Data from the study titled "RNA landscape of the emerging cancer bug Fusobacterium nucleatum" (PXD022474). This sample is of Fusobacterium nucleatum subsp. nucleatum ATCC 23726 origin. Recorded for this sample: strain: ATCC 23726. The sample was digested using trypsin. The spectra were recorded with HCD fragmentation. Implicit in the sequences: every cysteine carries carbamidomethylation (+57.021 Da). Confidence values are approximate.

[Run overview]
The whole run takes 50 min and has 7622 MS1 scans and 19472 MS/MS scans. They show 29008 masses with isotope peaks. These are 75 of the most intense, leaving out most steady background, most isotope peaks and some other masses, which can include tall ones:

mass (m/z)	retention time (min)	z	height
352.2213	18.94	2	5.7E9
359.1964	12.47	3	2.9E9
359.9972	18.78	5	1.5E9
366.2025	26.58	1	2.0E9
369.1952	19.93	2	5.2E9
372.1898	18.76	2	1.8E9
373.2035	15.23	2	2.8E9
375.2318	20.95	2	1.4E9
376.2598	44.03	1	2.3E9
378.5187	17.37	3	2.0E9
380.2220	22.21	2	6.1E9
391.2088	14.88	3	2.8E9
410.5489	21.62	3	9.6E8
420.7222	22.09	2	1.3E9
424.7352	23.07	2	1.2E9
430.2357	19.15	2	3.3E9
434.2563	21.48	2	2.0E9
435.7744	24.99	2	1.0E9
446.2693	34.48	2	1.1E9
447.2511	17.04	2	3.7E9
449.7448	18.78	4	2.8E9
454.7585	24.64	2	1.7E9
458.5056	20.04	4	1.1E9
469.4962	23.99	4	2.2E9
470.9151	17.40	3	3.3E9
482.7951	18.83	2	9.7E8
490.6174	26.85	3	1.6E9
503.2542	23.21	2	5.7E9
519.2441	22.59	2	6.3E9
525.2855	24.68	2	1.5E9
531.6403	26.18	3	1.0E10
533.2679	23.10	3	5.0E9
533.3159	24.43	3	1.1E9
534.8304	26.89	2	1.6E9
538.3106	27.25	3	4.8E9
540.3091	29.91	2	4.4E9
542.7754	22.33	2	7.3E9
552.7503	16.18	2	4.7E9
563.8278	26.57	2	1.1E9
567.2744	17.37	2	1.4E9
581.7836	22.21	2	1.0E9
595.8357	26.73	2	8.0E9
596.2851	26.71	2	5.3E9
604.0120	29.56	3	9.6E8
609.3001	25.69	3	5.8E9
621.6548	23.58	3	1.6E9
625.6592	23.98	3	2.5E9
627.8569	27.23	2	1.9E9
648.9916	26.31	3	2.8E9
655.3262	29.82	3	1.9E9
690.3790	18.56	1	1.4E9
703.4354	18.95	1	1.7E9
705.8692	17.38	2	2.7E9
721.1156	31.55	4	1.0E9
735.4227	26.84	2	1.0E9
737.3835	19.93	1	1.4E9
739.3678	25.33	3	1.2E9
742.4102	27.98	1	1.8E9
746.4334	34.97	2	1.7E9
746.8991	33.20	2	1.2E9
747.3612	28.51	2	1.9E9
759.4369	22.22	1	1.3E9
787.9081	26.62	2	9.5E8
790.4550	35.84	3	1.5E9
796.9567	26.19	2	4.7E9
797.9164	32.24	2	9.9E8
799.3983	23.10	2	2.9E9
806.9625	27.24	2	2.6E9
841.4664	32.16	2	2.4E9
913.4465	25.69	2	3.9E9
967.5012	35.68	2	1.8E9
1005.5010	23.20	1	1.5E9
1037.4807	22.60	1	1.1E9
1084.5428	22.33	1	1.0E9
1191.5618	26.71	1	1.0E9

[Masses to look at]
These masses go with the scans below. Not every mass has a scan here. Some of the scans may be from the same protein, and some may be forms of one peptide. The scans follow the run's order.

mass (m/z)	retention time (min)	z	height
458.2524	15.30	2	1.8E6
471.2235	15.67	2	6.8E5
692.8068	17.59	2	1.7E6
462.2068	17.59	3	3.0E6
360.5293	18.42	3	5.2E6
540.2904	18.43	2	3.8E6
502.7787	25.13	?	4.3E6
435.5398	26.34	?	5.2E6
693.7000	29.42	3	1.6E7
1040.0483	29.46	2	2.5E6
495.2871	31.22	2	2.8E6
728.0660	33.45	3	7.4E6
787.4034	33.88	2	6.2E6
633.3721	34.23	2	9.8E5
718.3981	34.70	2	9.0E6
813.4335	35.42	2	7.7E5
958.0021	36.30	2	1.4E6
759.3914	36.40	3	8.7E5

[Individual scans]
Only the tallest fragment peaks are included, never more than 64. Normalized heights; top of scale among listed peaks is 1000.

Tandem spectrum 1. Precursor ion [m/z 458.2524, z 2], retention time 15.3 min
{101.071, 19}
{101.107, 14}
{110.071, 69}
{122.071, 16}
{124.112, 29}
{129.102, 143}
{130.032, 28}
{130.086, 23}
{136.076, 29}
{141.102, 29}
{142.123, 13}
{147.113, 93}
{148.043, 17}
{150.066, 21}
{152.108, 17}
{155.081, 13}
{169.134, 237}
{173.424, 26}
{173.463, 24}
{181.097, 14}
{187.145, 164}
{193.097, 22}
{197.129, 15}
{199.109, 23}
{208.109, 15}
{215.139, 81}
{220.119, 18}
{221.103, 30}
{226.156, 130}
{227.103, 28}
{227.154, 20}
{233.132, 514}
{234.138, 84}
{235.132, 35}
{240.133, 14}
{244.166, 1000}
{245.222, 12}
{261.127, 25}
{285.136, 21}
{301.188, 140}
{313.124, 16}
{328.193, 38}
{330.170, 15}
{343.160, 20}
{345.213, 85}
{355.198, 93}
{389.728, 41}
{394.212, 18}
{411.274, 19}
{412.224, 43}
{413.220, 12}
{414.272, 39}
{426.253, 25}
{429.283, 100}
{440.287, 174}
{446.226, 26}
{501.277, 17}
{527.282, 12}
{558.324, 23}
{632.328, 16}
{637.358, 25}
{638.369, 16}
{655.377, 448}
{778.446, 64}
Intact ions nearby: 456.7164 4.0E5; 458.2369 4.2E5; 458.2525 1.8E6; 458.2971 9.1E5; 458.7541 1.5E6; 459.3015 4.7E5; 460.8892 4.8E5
Hits:
1. M[+15.9949]IPEKGPK (prob. 0.99)
Ion assignments: imm(K) at 101.11 | y1-H2O at 129.10 | y1-NH3 at 130.09 | y1 at 147.11 | GP internal at 155.08 | b2-CH4SO at 197.13 | PE-CO internal at 199.11 | y2-H2O at 226.16 | PE internal at 227.10 | a2 at 233.13 | a2 13C at 234.14 | y2 at 244.17 | b2 at 261.13 | y3 at 301.19 | y6++ at 328.19 | PEK internal at 355.20 | y4-H2O at 411.27 | precursor-CH4SO++ at 426.25 | y4 at 429.28 | y5 at 558.32 | y6 at 655.38

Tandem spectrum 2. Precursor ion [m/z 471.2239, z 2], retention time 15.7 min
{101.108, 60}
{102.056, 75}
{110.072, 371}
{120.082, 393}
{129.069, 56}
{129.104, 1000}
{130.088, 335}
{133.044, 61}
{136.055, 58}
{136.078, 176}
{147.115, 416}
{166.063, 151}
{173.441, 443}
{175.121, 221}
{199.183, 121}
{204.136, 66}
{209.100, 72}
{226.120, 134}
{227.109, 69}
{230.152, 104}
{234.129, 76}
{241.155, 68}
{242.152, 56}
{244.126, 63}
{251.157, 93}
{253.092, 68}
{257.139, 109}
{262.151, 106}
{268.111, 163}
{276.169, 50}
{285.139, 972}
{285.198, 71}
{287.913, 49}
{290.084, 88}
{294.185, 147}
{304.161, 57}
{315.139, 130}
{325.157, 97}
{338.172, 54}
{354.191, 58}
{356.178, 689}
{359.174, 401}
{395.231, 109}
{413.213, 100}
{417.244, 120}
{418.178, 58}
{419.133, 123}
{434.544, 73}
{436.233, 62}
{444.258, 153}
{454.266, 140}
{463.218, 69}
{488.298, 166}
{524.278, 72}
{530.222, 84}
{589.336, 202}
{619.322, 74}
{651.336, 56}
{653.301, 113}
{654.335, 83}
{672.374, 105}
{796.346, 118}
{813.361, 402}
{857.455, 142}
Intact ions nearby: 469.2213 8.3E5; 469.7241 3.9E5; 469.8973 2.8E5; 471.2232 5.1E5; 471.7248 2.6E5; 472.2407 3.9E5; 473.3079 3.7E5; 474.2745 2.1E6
Hits:
1. KCEETFK (prob. 0.99)
Ion assignments: a1 at 101.11 | imm(E) at 102.06 | imm(F) at 120.08 | y1-H2O at 129.10 | y1-NH3 at 130.09 | imm(C(cam)) at 133.04 | y1 at 147.12 | y2 at 294.19 | y3 at 395.23 | b3 at 418.18 | y4 at 524.28 | y5 at 653.30 | y6 at 813.36

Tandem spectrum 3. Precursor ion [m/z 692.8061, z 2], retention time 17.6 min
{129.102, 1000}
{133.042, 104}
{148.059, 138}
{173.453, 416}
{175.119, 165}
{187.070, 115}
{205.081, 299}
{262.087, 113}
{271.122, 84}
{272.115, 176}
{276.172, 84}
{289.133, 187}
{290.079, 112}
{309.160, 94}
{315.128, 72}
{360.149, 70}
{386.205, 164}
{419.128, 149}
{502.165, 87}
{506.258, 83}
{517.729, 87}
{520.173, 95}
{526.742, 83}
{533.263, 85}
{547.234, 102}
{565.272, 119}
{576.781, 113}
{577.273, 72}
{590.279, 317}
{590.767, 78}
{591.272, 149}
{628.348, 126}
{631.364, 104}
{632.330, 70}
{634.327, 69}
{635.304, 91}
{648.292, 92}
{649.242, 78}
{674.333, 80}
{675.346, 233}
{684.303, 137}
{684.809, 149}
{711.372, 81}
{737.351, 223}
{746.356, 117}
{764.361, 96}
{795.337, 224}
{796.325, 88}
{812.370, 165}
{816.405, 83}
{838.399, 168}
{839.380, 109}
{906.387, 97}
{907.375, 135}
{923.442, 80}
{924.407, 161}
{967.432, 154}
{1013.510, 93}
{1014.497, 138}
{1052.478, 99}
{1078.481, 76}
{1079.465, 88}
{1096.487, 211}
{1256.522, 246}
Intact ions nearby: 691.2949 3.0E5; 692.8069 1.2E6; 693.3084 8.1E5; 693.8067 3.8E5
Compared with scan 2, this peptide measures about 443.16 Da heavier. Moved by the same mass: that scan's y1 to 590.28 (y6 here), y2 to 737.35 (y7 here), y3 to 838.40 (y8 here), y4 to 967.43 (y9 here), y5 to 1096.49 (y10 here).
Hits:
1. KCEETFKEGAGE (prob. 0.99)
Ion assignments: imm(C(cam)) at 133.04 | y1 at 148.06 | y2-H2O at 187.07 | y2 at 205.08 | b2-H2O at 271.12 | b2 at 289.13 | y4-H2O at 315.13 | KEGA internal at 386.21 | CEE internal at 419.13 | b8-H2O++ at 517.73 | CEET internal at 520.17 | b8++ at 526.74 | y6 at 590.28 | b10++ at 590.77 | precursor-NH3++ at 684.30 | precursor-NH3++ 13C at 684.81 | y7 at 737.35 | b6 at 795.34 | y8 at 838.40 | b7 at 923.44 | y9 at 967.43 | b8 at 1052.48 | y10-H2O at 1078.48 | y10-NH3 at 1079.47 | y10 at 1096.49 | y11 at 1256.52

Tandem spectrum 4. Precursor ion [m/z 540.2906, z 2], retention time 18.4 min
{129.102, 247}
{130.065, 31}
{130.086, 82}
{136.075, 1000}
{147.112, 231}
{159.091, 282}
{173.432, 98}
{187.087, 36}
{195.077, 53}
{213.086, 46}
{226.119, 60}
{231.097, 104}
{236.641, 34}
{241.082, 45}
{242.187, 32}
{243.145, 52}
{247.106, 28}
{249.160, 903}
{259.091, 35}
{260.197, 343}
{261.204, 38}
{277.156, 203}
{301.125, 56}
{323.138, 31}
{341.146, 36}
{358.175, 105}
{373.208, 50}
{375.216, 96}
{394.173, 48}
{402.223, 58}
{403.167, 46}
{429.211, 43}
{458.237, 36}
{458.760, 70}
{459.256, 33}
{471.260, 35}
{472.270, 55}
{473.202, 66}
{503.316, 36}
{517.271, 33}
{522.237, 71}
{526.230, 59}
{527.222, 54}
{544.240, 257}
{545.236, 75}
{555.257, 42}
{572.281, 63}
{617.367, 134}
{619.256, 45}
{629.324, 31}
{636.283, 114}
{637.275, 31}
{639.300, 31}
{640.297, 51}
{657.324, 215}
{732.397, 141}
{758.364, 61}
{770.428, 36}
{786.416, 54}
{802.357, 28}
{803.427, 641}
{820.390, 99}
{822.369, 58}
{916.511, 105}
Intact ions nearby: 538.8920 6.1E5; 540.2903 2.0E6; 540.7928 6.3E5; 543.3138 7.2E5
Hits:
1. YLADNKDIK (prob. 0.99)
Ion assignments: y1-H2O at 129.10 | y1-NH3 at 130.09 | imm(Y) at 136.08 | y1 at 147.11 | y2-H2O at 242.19 | NK internal at 243.15 | a2 at 249.16 | y2 at 260.20 | b2 at 277.16 | DNK internal at 358.18 | y7++ at 402.22 | ADNK internal at 429.21 | b8-H2O++ at 458.24 | y8++ at 458.76 | NKDI internal at 471.26 | DNKD internal at 473.20 | y4 at 503.32 | y5 at 617.37 | y6 at 732.40 | y7 at 803.43 | b7 at 820.39 | y8 at 916.51

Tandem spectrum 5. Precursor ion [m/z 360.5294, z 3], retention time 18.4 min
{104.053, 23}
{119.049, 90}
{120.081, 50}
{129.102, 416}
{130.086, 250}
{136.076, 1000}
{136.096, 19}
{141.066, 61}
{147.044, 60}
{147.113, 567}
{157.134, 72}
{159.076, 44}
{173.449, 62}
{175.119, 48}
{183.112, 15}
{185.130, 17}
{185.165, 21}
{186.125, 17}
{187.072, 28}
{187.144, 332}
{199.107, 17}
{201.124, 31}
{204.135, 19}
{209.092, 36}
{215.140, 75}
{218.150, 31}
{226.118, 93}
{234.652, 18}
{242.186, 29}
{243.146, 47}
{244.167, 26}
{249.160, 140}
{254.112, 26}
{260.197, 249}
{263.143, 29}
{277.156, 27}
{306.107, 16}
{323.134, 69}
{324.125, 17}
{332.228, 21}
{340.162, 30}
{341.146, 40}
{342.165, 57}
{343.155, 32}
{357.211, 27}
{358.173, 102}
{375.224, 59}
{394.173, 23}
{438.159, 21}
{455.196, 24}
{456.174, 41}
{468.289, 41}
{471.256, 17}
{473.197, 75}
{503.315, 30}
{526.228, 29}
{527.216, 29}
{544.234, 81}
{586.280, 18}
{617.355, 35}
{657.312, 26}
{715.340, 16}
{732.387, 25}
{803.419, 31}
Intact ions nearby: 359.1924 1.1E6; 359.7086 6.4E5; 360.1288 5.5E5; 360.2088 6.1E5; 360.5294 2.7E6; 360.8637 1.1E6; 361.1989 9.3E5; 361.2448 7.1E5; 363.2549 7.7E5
The same neutral mass as scan 4, at another charge and at about the same time. The peaks in common include scan 4's b2, y1, y2, y4, y5, y6 and y7.
Hits:
1. YLADNKDIK (prob. 0.99)
Ion assignments: y1-H2O at 129.10 | y1-NH3 at 130.09 | imm(Y) at 136.08 | y1 at 147.11 | LA-CO internal at 157.13 | AD-CO internal at 159.08 | LA internal at 185.13 | AD internal at 187.07 | y2-H2O at 242.19 | NK internal at 243.15 | a2 at 249.16 | y2 at 260.20 | b2 at 277.16 | y3-H2O at 357.21 | DNK internal at 358.17 | y3 at 375.22 | NKDI internal at 471.26 | DNKD internal at 473.20 | y4 at 503.32 | y5 at 617.36 | y6 at 732.39 | y7 at 803.42

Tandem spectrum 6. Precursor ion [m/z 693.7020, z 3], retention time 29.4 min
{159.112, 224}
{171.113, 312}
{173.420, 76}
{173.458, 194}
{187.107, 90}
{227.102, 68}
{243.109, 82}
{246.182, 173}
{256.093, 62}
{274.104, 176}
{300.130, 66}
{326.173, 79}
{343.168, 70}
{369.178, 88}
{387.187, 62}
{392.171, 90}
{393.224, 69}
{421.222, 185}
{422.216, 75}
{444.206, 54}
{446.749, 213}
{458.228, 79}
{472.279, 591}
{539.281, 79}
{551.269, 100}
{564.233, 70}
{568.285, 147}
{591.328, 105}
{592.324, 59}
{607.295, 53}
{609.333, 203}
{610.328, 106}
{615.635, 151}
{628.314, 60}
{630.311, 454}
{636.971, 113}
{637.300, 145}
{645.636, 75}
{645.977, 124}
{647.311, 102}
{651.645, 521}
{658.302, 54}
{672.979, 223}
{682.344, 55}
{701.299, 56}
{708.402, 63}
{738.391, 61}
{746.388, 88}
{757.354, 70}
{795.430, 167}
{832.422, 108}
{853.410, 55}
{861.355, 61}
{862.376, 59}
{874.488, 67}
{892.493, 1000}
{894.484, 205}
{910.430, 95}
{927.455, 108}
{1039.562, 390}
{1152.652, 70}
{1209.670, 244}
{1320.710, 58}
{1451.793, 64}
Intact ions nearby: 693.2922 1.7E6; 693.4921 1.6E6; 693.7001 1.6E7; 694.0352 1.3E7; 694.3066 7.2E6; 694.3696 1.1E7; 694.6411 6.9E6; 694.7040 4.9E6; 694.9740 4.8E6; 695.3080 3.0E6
Hits:
1. AVGDTLANQGLFPSVHPEVK (prob. 0.99)
Ion assignments: SV-CO internal at 159.11 | b2 at 171.11 | SV internal at 187.11 | PE internal at 227.10 | NQ internal at 243.11 | y2 at 246.18 | GDT-H2O internal at 256.09 | GDT internal at 274.10 | NQG internal at 300.13 | PEV internal at 326.17 | b4 at 343.17 | GDTL internal at 387.19 | PSVH internal at 421.22 | b5 at 444.21 | y8++ at 446.75 | y4 at 472.28 | b6-H2O at 539.28 | y5-H2O at 591.33 | y5 at 609.33 | b7-H2O at 610.33 | y6 at 708.40 | y7 at 795.43 | b9-NH3 at 853.41 | y8-H2O at 874.49 | y8 at 892.49 | b10-NH3 at 910.43 | b10 at 927.46 | y9 at 1039.56 | y10 at 1152.65 | y11 at 1209.67 | y12-NH3 at 1320.71

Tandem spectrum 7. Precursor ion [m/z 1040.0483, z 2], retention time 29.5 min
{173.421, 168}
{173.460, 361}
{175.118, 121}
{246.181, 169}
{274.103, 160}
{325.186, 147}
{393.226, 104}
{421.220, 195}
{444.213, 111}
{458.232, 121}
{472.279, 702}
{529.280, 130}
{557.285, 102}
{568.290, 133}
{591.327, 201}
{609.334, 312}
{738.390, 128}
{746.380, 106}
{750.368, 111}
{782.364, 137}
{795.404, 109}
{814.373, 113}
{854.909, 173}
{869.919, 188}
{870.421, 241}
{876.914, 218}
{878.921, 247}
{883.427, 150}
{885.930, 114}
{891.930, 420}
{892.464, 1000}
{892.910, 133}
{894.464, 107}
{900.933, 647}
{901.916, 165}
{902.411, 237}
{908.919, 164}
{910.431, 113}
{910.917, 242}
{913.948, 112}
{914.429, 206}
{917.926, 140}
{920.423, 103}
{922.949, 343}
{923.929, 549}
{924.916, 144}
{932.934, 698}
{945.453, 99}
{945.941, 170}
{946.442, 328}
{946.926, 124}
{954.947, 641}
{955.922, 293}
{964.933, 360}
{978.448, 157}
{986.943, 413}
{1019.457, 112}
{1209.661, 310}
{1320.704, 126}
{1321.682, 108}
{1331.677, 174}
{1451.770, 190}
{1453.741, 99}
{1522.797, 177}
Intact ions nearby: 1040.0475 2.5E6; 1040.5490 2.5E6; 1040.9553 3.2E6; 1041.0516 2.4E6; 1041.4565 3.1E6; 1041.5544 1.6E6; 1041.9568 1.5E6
Same neutral mass as scan 6, at another charge and at about the same time. Recurring here: scan 6's b5, y2, y4, y5 and y11.
Hits:
1. AVGDTLANQGLFPSVHPEVK (prob. 0.90)
Ion assignments: y2 at 246.18 | GDT internal at 274.10 | PSVH internal at 421.22 | b5 at 444.21 | y4 at 472.28 | b6 at 557.29 | y5-H2O at 591.33 | y5 at 609.33 | b16-H2O++ at 795.40 | b9 at 870.42 | b10-NH3 at 910.43 | y11 at 1209.66 | y12-NH3 at 1320.70 | y13 at 1451.77 | b15-NH3 at 1453.74 | y14 at 1522.80

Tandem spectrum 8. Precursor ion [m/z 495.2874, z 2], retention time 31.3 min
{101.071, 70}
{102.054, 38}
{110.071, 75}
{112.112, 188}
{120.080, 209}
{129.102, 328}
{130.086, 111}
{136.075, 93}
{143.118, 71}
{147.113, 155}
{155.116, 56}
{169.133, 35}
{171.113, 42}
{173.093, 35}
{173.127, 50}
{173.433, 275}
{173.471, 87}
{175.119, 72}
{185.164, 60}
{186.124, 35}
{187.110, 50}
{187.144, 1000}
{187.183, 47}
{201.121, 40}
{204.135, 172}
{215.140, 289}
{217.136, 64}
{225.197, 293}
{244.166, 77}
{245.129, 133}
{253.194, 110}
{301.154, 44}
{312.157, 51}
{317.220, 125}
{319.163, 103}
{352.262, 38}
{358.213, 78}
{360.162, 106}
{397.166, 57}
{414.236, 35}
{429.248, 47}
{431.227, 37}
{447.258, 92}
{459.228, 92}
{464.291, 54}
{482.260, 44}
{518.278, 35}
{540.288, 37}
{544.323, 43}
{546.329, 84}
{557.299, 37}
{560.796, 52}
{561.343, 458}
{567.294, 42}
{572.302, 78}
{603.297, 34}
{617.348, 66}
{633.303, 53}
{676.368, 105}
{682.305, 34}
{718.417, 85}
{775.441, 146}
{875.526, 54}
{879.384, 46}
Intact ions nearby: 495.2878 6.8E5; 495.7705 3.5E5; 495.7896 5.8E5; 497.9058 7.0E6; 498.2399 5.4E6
Hits:
1. TLVDPFIGK (prob. 0.99)
Ion assignments: imm(F) at 120.08 | y1-H2O at 129.10 | y1-NH3 at 130.09 | IG-CO internal at 143.12 | y1 at 147.11 | IG internal at 171.11 | y2-H2O at 186.12 | y2-NH3 at 187.11 | a2 at 187.14 | y2 at 204.14 | b2 at 215.14 | PF-CO internal at 217.14 | PF internal at 245.13 | VDP internal at 312.16 | y3 at 317.22 | PFI internal at 358.21 | y4-NH3 at 447.26 | VDPF internal at 459.23 | y4 at 464.29 | y5-NH3 at 544.32 | y5 at 561.34 | y6 at 676.37 | y7 at 775.44

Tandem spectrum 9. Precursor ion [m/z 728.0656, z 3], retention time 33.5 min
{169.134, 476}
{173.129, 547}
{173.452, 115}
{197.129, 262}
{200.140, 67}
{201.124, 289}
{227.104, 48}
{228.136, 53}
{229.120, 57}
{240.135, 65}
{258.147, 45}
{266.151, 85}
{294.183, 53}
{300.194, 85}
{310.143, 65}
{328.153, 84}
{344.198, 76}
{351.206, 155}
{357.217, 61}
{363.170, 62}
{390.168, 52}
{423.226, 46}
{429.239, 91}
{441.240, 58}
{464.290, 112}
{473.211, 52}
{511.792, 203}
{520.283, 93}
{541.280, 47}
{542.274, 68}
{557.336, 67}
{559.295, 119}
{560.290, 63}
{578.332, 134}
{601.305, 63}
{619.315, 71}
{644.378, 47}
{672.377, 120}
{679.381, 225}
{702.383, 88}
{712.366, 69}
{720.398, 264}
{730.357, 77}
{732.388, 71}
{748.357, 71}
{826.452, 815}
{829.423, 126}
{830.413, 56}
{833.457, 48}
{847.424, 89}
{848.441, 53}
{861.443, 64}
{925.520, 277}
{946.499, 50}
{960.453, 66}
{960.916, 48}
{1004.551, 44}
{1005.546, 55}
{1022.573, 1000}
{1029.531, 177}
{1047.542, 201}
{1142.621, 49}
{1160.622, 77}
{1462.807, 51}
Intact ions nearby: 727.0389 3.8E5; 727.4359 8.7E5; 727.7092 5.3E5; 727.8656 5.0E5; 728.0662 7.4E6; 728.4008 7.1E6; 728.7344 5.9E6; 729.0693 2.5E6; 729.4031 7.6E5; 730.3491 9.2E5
Hits:
1. SIVEKYPETIPVFTNIGFK (prob. 0.99)
Ion assignments: PV-CO internal at 169.13 | a2 at 173.13 | PV internal at 197.13 | NI-CO internal at 200.14 | b2 at 201.12 | PE internal at 227.10 | NI internal at 228.14 | VE internal at 229.12 | EK-H2O internal at 240.14 | EK internal at 258.15 | y2 at 294.18 | b3 at 300.19 | PET-H2O internal at 310.14 | PET internal at 328.15 | PVF internal at 344.20 | y3 at 351.21 | VEK internal at 357.22 | FTN internal at 363.17 | YPE internal at 390.17 | b4 at 429.24 | PETI internal at 441.24 | y4 at 464.29 | y9++ at 511.79 | VEKY internal at 520.28 | b5 at 557.34 | PVFTN internal at 559.30 | y5 at 578.33 | PVFTNI internal at 672.38 | y6 at 679.38 | b6-H2O at 702.38 | b6 at 720.40 | y7 at 826.45 | y8 at 925.52 | b8 at 946.50 | y9-H2O at 1004.55 | y9-NH3 at 1005.55 | y9 at 1022.57 | b9-H2O at 1029.53 | b9 at 1047.54 | b10-H2O at 1142.62 | b10 at 1160.62 | y13 at 1462.81

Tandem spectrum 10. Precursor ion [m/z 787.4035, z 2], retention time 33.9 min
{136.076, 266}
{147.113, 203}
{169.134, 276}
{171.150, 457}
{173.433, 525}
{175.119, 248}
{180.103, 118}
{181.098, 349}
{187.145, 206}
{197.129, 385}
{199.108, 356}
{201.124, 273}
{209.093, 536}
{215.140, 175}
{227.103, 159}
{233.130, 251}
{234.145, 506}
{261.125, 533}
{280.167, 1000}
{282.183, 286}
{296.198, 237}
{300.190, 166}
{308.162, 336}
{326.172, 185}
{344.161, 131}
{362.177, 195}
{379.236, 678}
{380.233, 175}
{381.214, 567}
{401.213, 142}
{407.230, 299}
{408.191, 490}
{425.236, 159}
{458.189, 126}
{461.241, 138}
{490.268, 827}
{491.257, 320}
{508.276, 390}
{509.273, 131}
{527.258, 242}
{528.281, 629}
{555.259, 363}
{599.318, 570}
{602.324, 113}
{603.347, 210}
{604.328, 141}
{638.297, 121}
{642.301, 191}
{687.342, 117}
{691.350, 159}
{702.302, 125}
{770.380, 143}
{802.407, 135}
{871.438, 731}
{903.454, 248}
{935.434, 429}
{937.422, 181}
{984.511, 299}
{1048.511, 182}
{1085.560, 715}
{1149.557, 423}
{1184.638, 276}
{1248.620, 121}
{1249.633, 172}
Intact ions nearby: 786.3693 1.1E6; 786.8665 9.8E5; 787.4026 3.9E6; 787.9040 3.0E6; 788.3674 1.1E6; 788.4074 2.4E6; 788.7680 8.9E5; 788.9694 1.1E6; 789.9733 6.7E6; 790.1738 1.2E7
Hits:
1. EPVVTIM[+15.9949]PYFFSK (prob. 0.99)
Ion assignments: imm(Y) at 136.08 | y1 at 147.11 | a2 at 199.11 | b2-H2O at 209.09 | b2 at 227.10 | y2 at 234.15 | VVT-H2O internal at 282.18 | PVV internal at 296.20 | VVT internal at 300.19 | b3-H2O at 308.16 | b3 at 326.17 | TIM[+15.9949]-H2O internal at 344.16 | TIM[+15.9949] internal at 362.18 | y3 at 381.21 | b4-H2O at 407.23 | PYF internal at 408.19 | b4 at 425.24 | VTIM[+15.9949] internal at 461.24 | b5-H2O at 508.28 | y4 at 528.28 | PYFF internal at 555.26 | y5 at 691.35 | y6-H2O at 770.38 | y7-CH4SO at 871.44 | y7 at 935.43 | y8 at 1048.51 | y9-CH4SO at 1085.56 | y9 at 1149.56 | y10-CH4SO at 1184.64 | y10 at 1248.62 | y10 13C at 1249.63

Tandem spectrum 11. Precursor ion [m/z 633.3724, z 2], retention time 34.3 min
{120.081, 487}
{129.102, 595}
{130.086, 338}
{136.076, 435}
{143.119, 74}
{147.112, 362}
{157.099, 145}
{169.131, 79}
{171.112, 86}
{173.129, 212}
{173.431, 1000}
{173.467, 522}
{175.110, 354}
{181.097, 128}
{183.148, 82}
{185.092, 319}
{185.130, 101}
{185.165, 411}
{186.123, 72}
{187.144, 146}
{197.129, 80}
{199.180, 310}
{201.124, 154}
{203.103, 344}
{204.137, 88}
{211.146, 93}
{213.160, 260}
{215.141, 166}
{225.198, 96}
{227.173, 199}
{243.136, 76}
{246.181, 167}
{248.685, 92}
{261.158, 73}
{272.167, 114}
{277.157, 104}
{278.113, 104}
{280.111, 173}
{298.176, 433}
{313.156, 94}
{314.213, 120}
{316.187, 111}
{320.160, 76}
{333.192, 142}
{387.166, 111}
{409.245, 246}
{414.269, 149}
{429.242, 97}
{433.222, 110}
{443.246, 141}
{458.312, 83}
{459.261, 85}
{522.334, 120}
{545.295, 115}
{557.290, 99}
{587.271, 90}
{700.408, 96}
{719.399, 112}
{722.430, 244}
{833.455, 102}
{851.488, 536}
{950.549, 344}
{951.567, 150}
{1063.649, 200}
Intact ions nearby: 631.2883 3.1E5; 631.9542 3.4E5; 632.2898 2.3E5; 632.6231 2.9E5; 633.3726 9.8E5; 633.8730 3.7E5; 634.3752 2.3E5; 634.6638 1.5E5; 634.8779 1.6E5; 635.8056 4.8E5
Hits:
1. TTLVESILYVK (prob. 0.99)
Ion assignments: y1-H2O at 129.10 | y1-NH3 at 130.09 | imm(Y) at 136.08 | y1 at 147.11 | a2 at 175.11 | b2-H2O at 185.09 | b2 at 203.10 | y2 at 246.18 | b3-H2O at 298.18 | b3 at 316.19 | y3 at 409.25 | y4 at 522.33 | y7 at 851.49 | y8 at 950.55 | y9 at 1063.65

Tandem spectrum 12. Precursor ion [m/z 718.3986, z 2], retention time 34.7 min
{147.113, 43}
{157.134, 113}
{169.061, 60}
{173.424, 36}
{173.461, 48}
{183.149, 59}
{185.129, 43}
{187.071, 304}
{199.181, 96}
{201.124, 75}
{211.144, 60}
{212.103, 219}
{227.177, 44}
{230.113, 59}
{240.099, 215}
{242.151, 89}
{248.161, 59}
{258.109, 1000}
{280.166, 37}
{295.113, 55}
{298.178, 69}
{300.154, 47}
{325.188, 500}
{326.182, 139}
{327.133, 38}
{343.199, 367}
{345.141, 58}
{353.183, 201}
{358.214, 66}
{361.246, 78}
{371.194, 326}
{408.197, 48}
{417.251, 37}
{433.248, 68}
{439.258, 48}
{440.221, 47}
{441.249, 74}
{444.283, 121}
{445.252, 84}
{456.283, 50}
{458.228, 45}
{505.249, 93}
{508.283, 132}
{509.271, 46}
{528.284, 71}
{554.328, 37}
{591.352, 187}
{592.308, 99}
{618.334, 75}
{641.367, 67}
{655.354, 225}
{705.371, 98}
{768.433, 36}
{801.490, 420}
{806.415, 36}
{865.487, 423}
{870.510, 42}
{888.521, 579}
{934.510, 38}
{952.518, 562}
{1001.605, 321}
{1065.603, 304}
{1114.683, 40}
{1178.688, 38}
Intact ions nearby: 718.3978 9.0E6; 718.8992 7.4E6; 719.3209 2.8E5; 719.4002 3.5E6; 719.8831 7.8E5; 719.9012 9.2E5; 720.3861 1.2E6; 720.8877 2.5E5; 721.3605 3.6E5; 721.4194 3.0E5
Hits:
1. EGAIISPIFM[+15.9949]LTK (prob. 0.99)
Ion assignments: y1 at 147.11 | AI-CO internal at 157.13 | b2-H2O at 169.06 | PI-CO internal at 183.15 | AI internal at 185.13 | b2 at 187.07 | II-CO internal at 199.18 | IS internal at 201.12 | PI internal at 211.14 | II internal at 227.18 | a3 at 230.11 | b3-H2O at 240.10 | GAI internal at 242.15 | y2 at 248.16 | b3 at 258.11 | ISP-H2O internal at 280.17 | FM[+15.9949] internal at 295.11 | ISP internal at 298.18 | a4 at 343.20 | b4-H2O at 353.18 | PIF internal at 358.21 | y3 at 361.25 | b4 at 371.19 | IFM[+15.9949] internal at 408.20 | y7++ at 433.25 | y4-CH4SO at 444.28 | PIFM[+15.9949] internal at 505.25 | y4 at 508.28 | y5-CH4SO at 591.35 | PIFM[+15.9949]L internal at 618.33 | y5 at 655.35 | y6 at 768.43 | y7-CH4SO at 801.49 | y7 at 865.49 | y8-CH4SO at 888.52 | y8-H2O at 934.51 | y8 at 952.52 | y9-CH4SO at 1001.61 | y9 at 1065.60 | y10-CH4SO at 1114.68 | y10 at 1178.69

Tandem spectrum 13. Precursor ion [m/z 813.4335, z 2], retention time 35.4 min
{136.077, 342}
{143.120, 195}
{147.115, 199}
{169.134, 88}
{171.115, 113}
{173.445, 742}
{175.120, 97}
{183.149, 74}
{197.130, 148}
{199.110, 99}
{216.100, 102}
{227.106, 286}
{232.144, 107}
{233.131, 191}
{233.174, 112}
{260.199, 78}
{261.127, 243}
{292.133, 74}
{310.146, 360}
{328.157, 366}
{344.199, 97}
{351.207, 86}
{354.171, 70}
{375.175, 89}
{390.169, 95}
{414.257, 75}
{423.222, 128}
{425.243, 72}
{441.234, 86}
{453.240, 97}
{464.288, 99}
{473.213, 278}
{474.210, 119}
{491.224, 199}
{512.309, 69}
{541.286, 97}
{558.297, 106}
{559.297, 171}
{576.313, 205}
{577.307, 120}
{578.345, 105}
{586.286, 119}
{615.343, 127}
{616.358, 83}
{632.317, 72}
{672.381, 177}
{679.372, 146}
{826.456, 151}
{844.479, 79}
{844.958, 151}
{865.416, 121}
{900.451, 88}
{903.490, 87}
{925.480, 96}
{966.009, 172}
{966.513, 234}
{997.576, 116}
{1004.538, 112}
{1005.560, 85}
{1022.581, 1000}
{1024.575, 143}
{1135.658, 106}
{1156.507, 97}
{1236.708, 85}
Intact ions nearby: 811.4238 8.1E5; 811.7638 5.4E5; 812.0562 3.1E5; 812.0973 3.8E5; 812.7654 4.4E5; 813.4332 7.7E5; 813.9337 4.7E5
Relative to scan 9, the neutral mass is about 556.32 Da lighter. Shared peaks include scan 9's y3, y4, y5, y6, y7 and y9. Shifted by that mass: scan 9's b8 to 390.17 (b3 here), b9 to 491.22 (b4 here).
Hits:
1. YPETIPVFTNIGFK (prob. 0.99)
Ion assignments: imm(Y) at 136.08 | y1 at 147.12 | a2 at 233.13 | b2 at 261.13 | PVF internal at 344.20 | y3 at 351.21 | b3 at 390.17 | y4 at 464.29 | b4-H2O at 473.21 | b4 at 491.22 | PVFTN internal at 559.30 | y5 at 578.35 | b5-H2O at 586.29 | PVFTNI internal at 672.38 | y6 at 679.37 | y7 at 826.46 | y9-NH3 at 1005.56 | y9 at 1022.58 | y10 at 1135.66 | y11 at 1236.71

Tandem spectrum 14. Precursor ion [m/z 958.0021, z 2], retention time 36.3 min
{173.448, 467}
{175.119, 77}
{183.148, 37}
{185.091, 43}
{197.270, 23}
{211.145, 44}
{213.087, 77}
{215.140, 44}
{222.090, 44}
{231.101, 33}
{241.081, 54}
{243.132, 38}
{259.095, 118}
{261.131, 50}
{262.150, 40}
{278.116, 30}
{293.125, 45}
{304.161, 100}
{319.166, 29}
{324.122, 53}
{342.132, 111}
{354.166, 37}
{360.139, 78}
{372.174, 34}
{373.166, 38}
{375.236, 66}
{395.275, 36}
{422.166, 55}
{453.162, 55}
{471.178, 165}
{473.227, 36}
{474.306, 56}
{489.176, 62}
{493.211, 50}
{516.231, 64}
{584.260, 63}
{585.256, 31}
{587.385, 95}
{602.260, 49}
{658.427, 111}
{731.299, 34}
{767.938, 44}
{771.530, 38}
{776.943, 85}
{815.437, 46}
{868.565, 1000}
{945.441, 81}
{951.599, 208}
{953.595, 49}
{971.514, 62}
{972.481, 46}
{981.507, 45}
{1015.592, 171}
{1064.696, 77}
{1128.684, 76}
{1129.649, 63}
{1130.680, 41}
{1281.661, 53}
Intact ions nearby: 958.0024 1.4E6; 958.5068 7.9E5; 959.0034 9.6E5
Hits: unknown

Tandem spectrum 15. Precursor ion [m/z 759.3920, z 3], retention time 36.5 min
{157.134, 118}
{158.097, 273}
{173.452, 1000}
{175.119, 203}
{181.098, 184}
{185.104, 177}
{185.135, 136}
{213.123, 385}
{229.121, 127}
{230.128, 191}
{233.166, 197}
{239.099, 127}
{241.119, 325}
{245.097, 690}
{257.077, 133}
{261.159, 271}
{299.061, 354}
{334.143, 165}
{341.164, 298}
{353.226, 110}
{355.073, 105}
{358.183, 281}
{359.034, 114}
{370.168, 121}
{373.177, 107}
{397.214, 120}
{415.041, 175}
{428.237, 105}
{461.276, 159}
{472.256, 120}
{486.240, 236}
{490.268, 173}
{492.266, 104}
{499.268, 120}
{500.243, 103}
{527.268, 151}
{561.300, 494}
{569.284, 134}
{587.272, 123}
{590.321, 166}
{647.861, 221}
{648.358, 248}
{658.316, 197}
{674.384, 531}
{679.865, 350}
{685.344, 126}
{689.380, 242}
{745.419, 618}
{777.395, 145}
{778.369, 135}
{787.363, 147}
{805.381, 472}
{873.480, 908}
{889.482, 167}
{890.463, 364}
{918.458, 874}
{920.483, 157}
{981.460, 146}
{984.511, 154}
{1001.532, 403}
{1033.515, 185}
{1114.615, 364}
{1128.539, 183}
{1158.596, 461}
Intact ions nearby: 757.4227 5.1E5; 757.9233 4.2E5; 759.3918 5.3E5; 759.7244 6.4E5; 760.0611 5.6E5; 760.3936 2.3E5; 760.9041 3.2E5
Hits:
1. KEDVDAFIPM[+15.9949]LQQAIASVER (prob. 0.99)
Ion assignments: y1 at 175.12 | FI-CO internal at 233.17 | b2-NH3 at 241.12 | PM[+15.9949] internal at 245.10 | FI internal at 261.16 | IPM[+15.9949] internal at 358.18 | b3 at 373.18 | y8-H2O++ at 428.24 | y4-H2O at 472.26 | PM[+15.9949]LQ internal at 486.24 | y4 at 490.27 | y9-H2O++ at 492.27 | y5 at 561.30 | b5 at 587.27 | y12-CH4SO++ at 647.86 | y12-CH4SO++ 13C at 648.36 | b6 at 658.32 | y6 at 674.38 | y12++ at 679.87 | y7 at 745.42 | b7-H2O at 787.36 | b7 at 805.38 | y8 at 873.48 | a8 at 890.46 | b8 at 918.46 | y9-NH3 at 984.51 | y9 at 1001.53 | y10 at 1114.62

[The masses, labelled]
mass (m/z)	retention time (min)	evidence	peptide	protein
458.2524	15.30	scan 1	M[+15.9949]IPEKGPK	DUF1858 domain-containing protein (D5RER1)
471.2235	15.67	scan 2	KCEETFK	DUF1858 domain-containing protein (D5RER1)
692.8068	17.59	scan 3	KCEETFKEGAGE	DUF1858 domain-containing protein (D5RER1)
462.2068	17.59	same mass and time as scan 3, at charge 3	KCEETFKEGAGE	DUF1858 domain-containing protein (D5RER1)
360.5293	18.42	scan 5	YLADNKDIK	DUF1858 domain-containing protein (D5RER1)
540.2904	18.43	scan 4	YLADNKDIK	DUF1858 domain-containing protein (D5RER1)
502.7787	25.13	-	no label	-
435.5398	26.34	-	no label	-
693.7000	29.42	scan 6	AVGDTLANQGLFPSVHPEVK	DUF1858 domain-containing protein (D5RER1)
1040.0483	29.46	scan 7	AVGDTLANQGLFPSVHPEVK	DUF1858 domain-containing protein (D5RER1)
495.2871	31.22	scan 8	TLVDPFIGK	fusA
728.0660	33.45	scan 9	SIVEKYPETIPVFTNIGFK	DUF1858 domain-containing protein (D5RER1)
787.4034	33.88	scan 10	EPVVTIM[+15.9949]PYFFSK	DUF1858 domain-containing protein (D5RER1)
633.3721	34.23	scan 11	TTLVESILYVK	fusA
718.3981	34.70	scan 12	EGAIISPIFM[+15.9949]LTK	DUF1858 domain-containing protein (D5RER1)
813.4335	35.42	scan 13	YPETIPVFTNIGFK	DUF1858 domain-containing protein (D5RER1)
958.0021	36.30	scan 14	no label	-
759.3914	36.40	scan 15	KEDVDAFIPM[+15.9949]LQQAIASVER	DUF1858 domain-containing protein (D5RER1)

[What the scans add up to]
- Scans 1, 2, 3, 4, 5, 6, 7, 9, 10, 12, 13 and 15: 10 peptides of DUF1858 domain-containing protein (HMPREF0397_1696, D5RER1). These scans cover residues 11-29, 55-74, 103-111, 278-298, 305-317, 335-354 and 381-392 of its 392 residues.
- Scans 8 and 11: 2 peptides of Elongation factor G (fusA, D5REM4). These scans cover residues 25-35 and 313-321 of its 690 residues.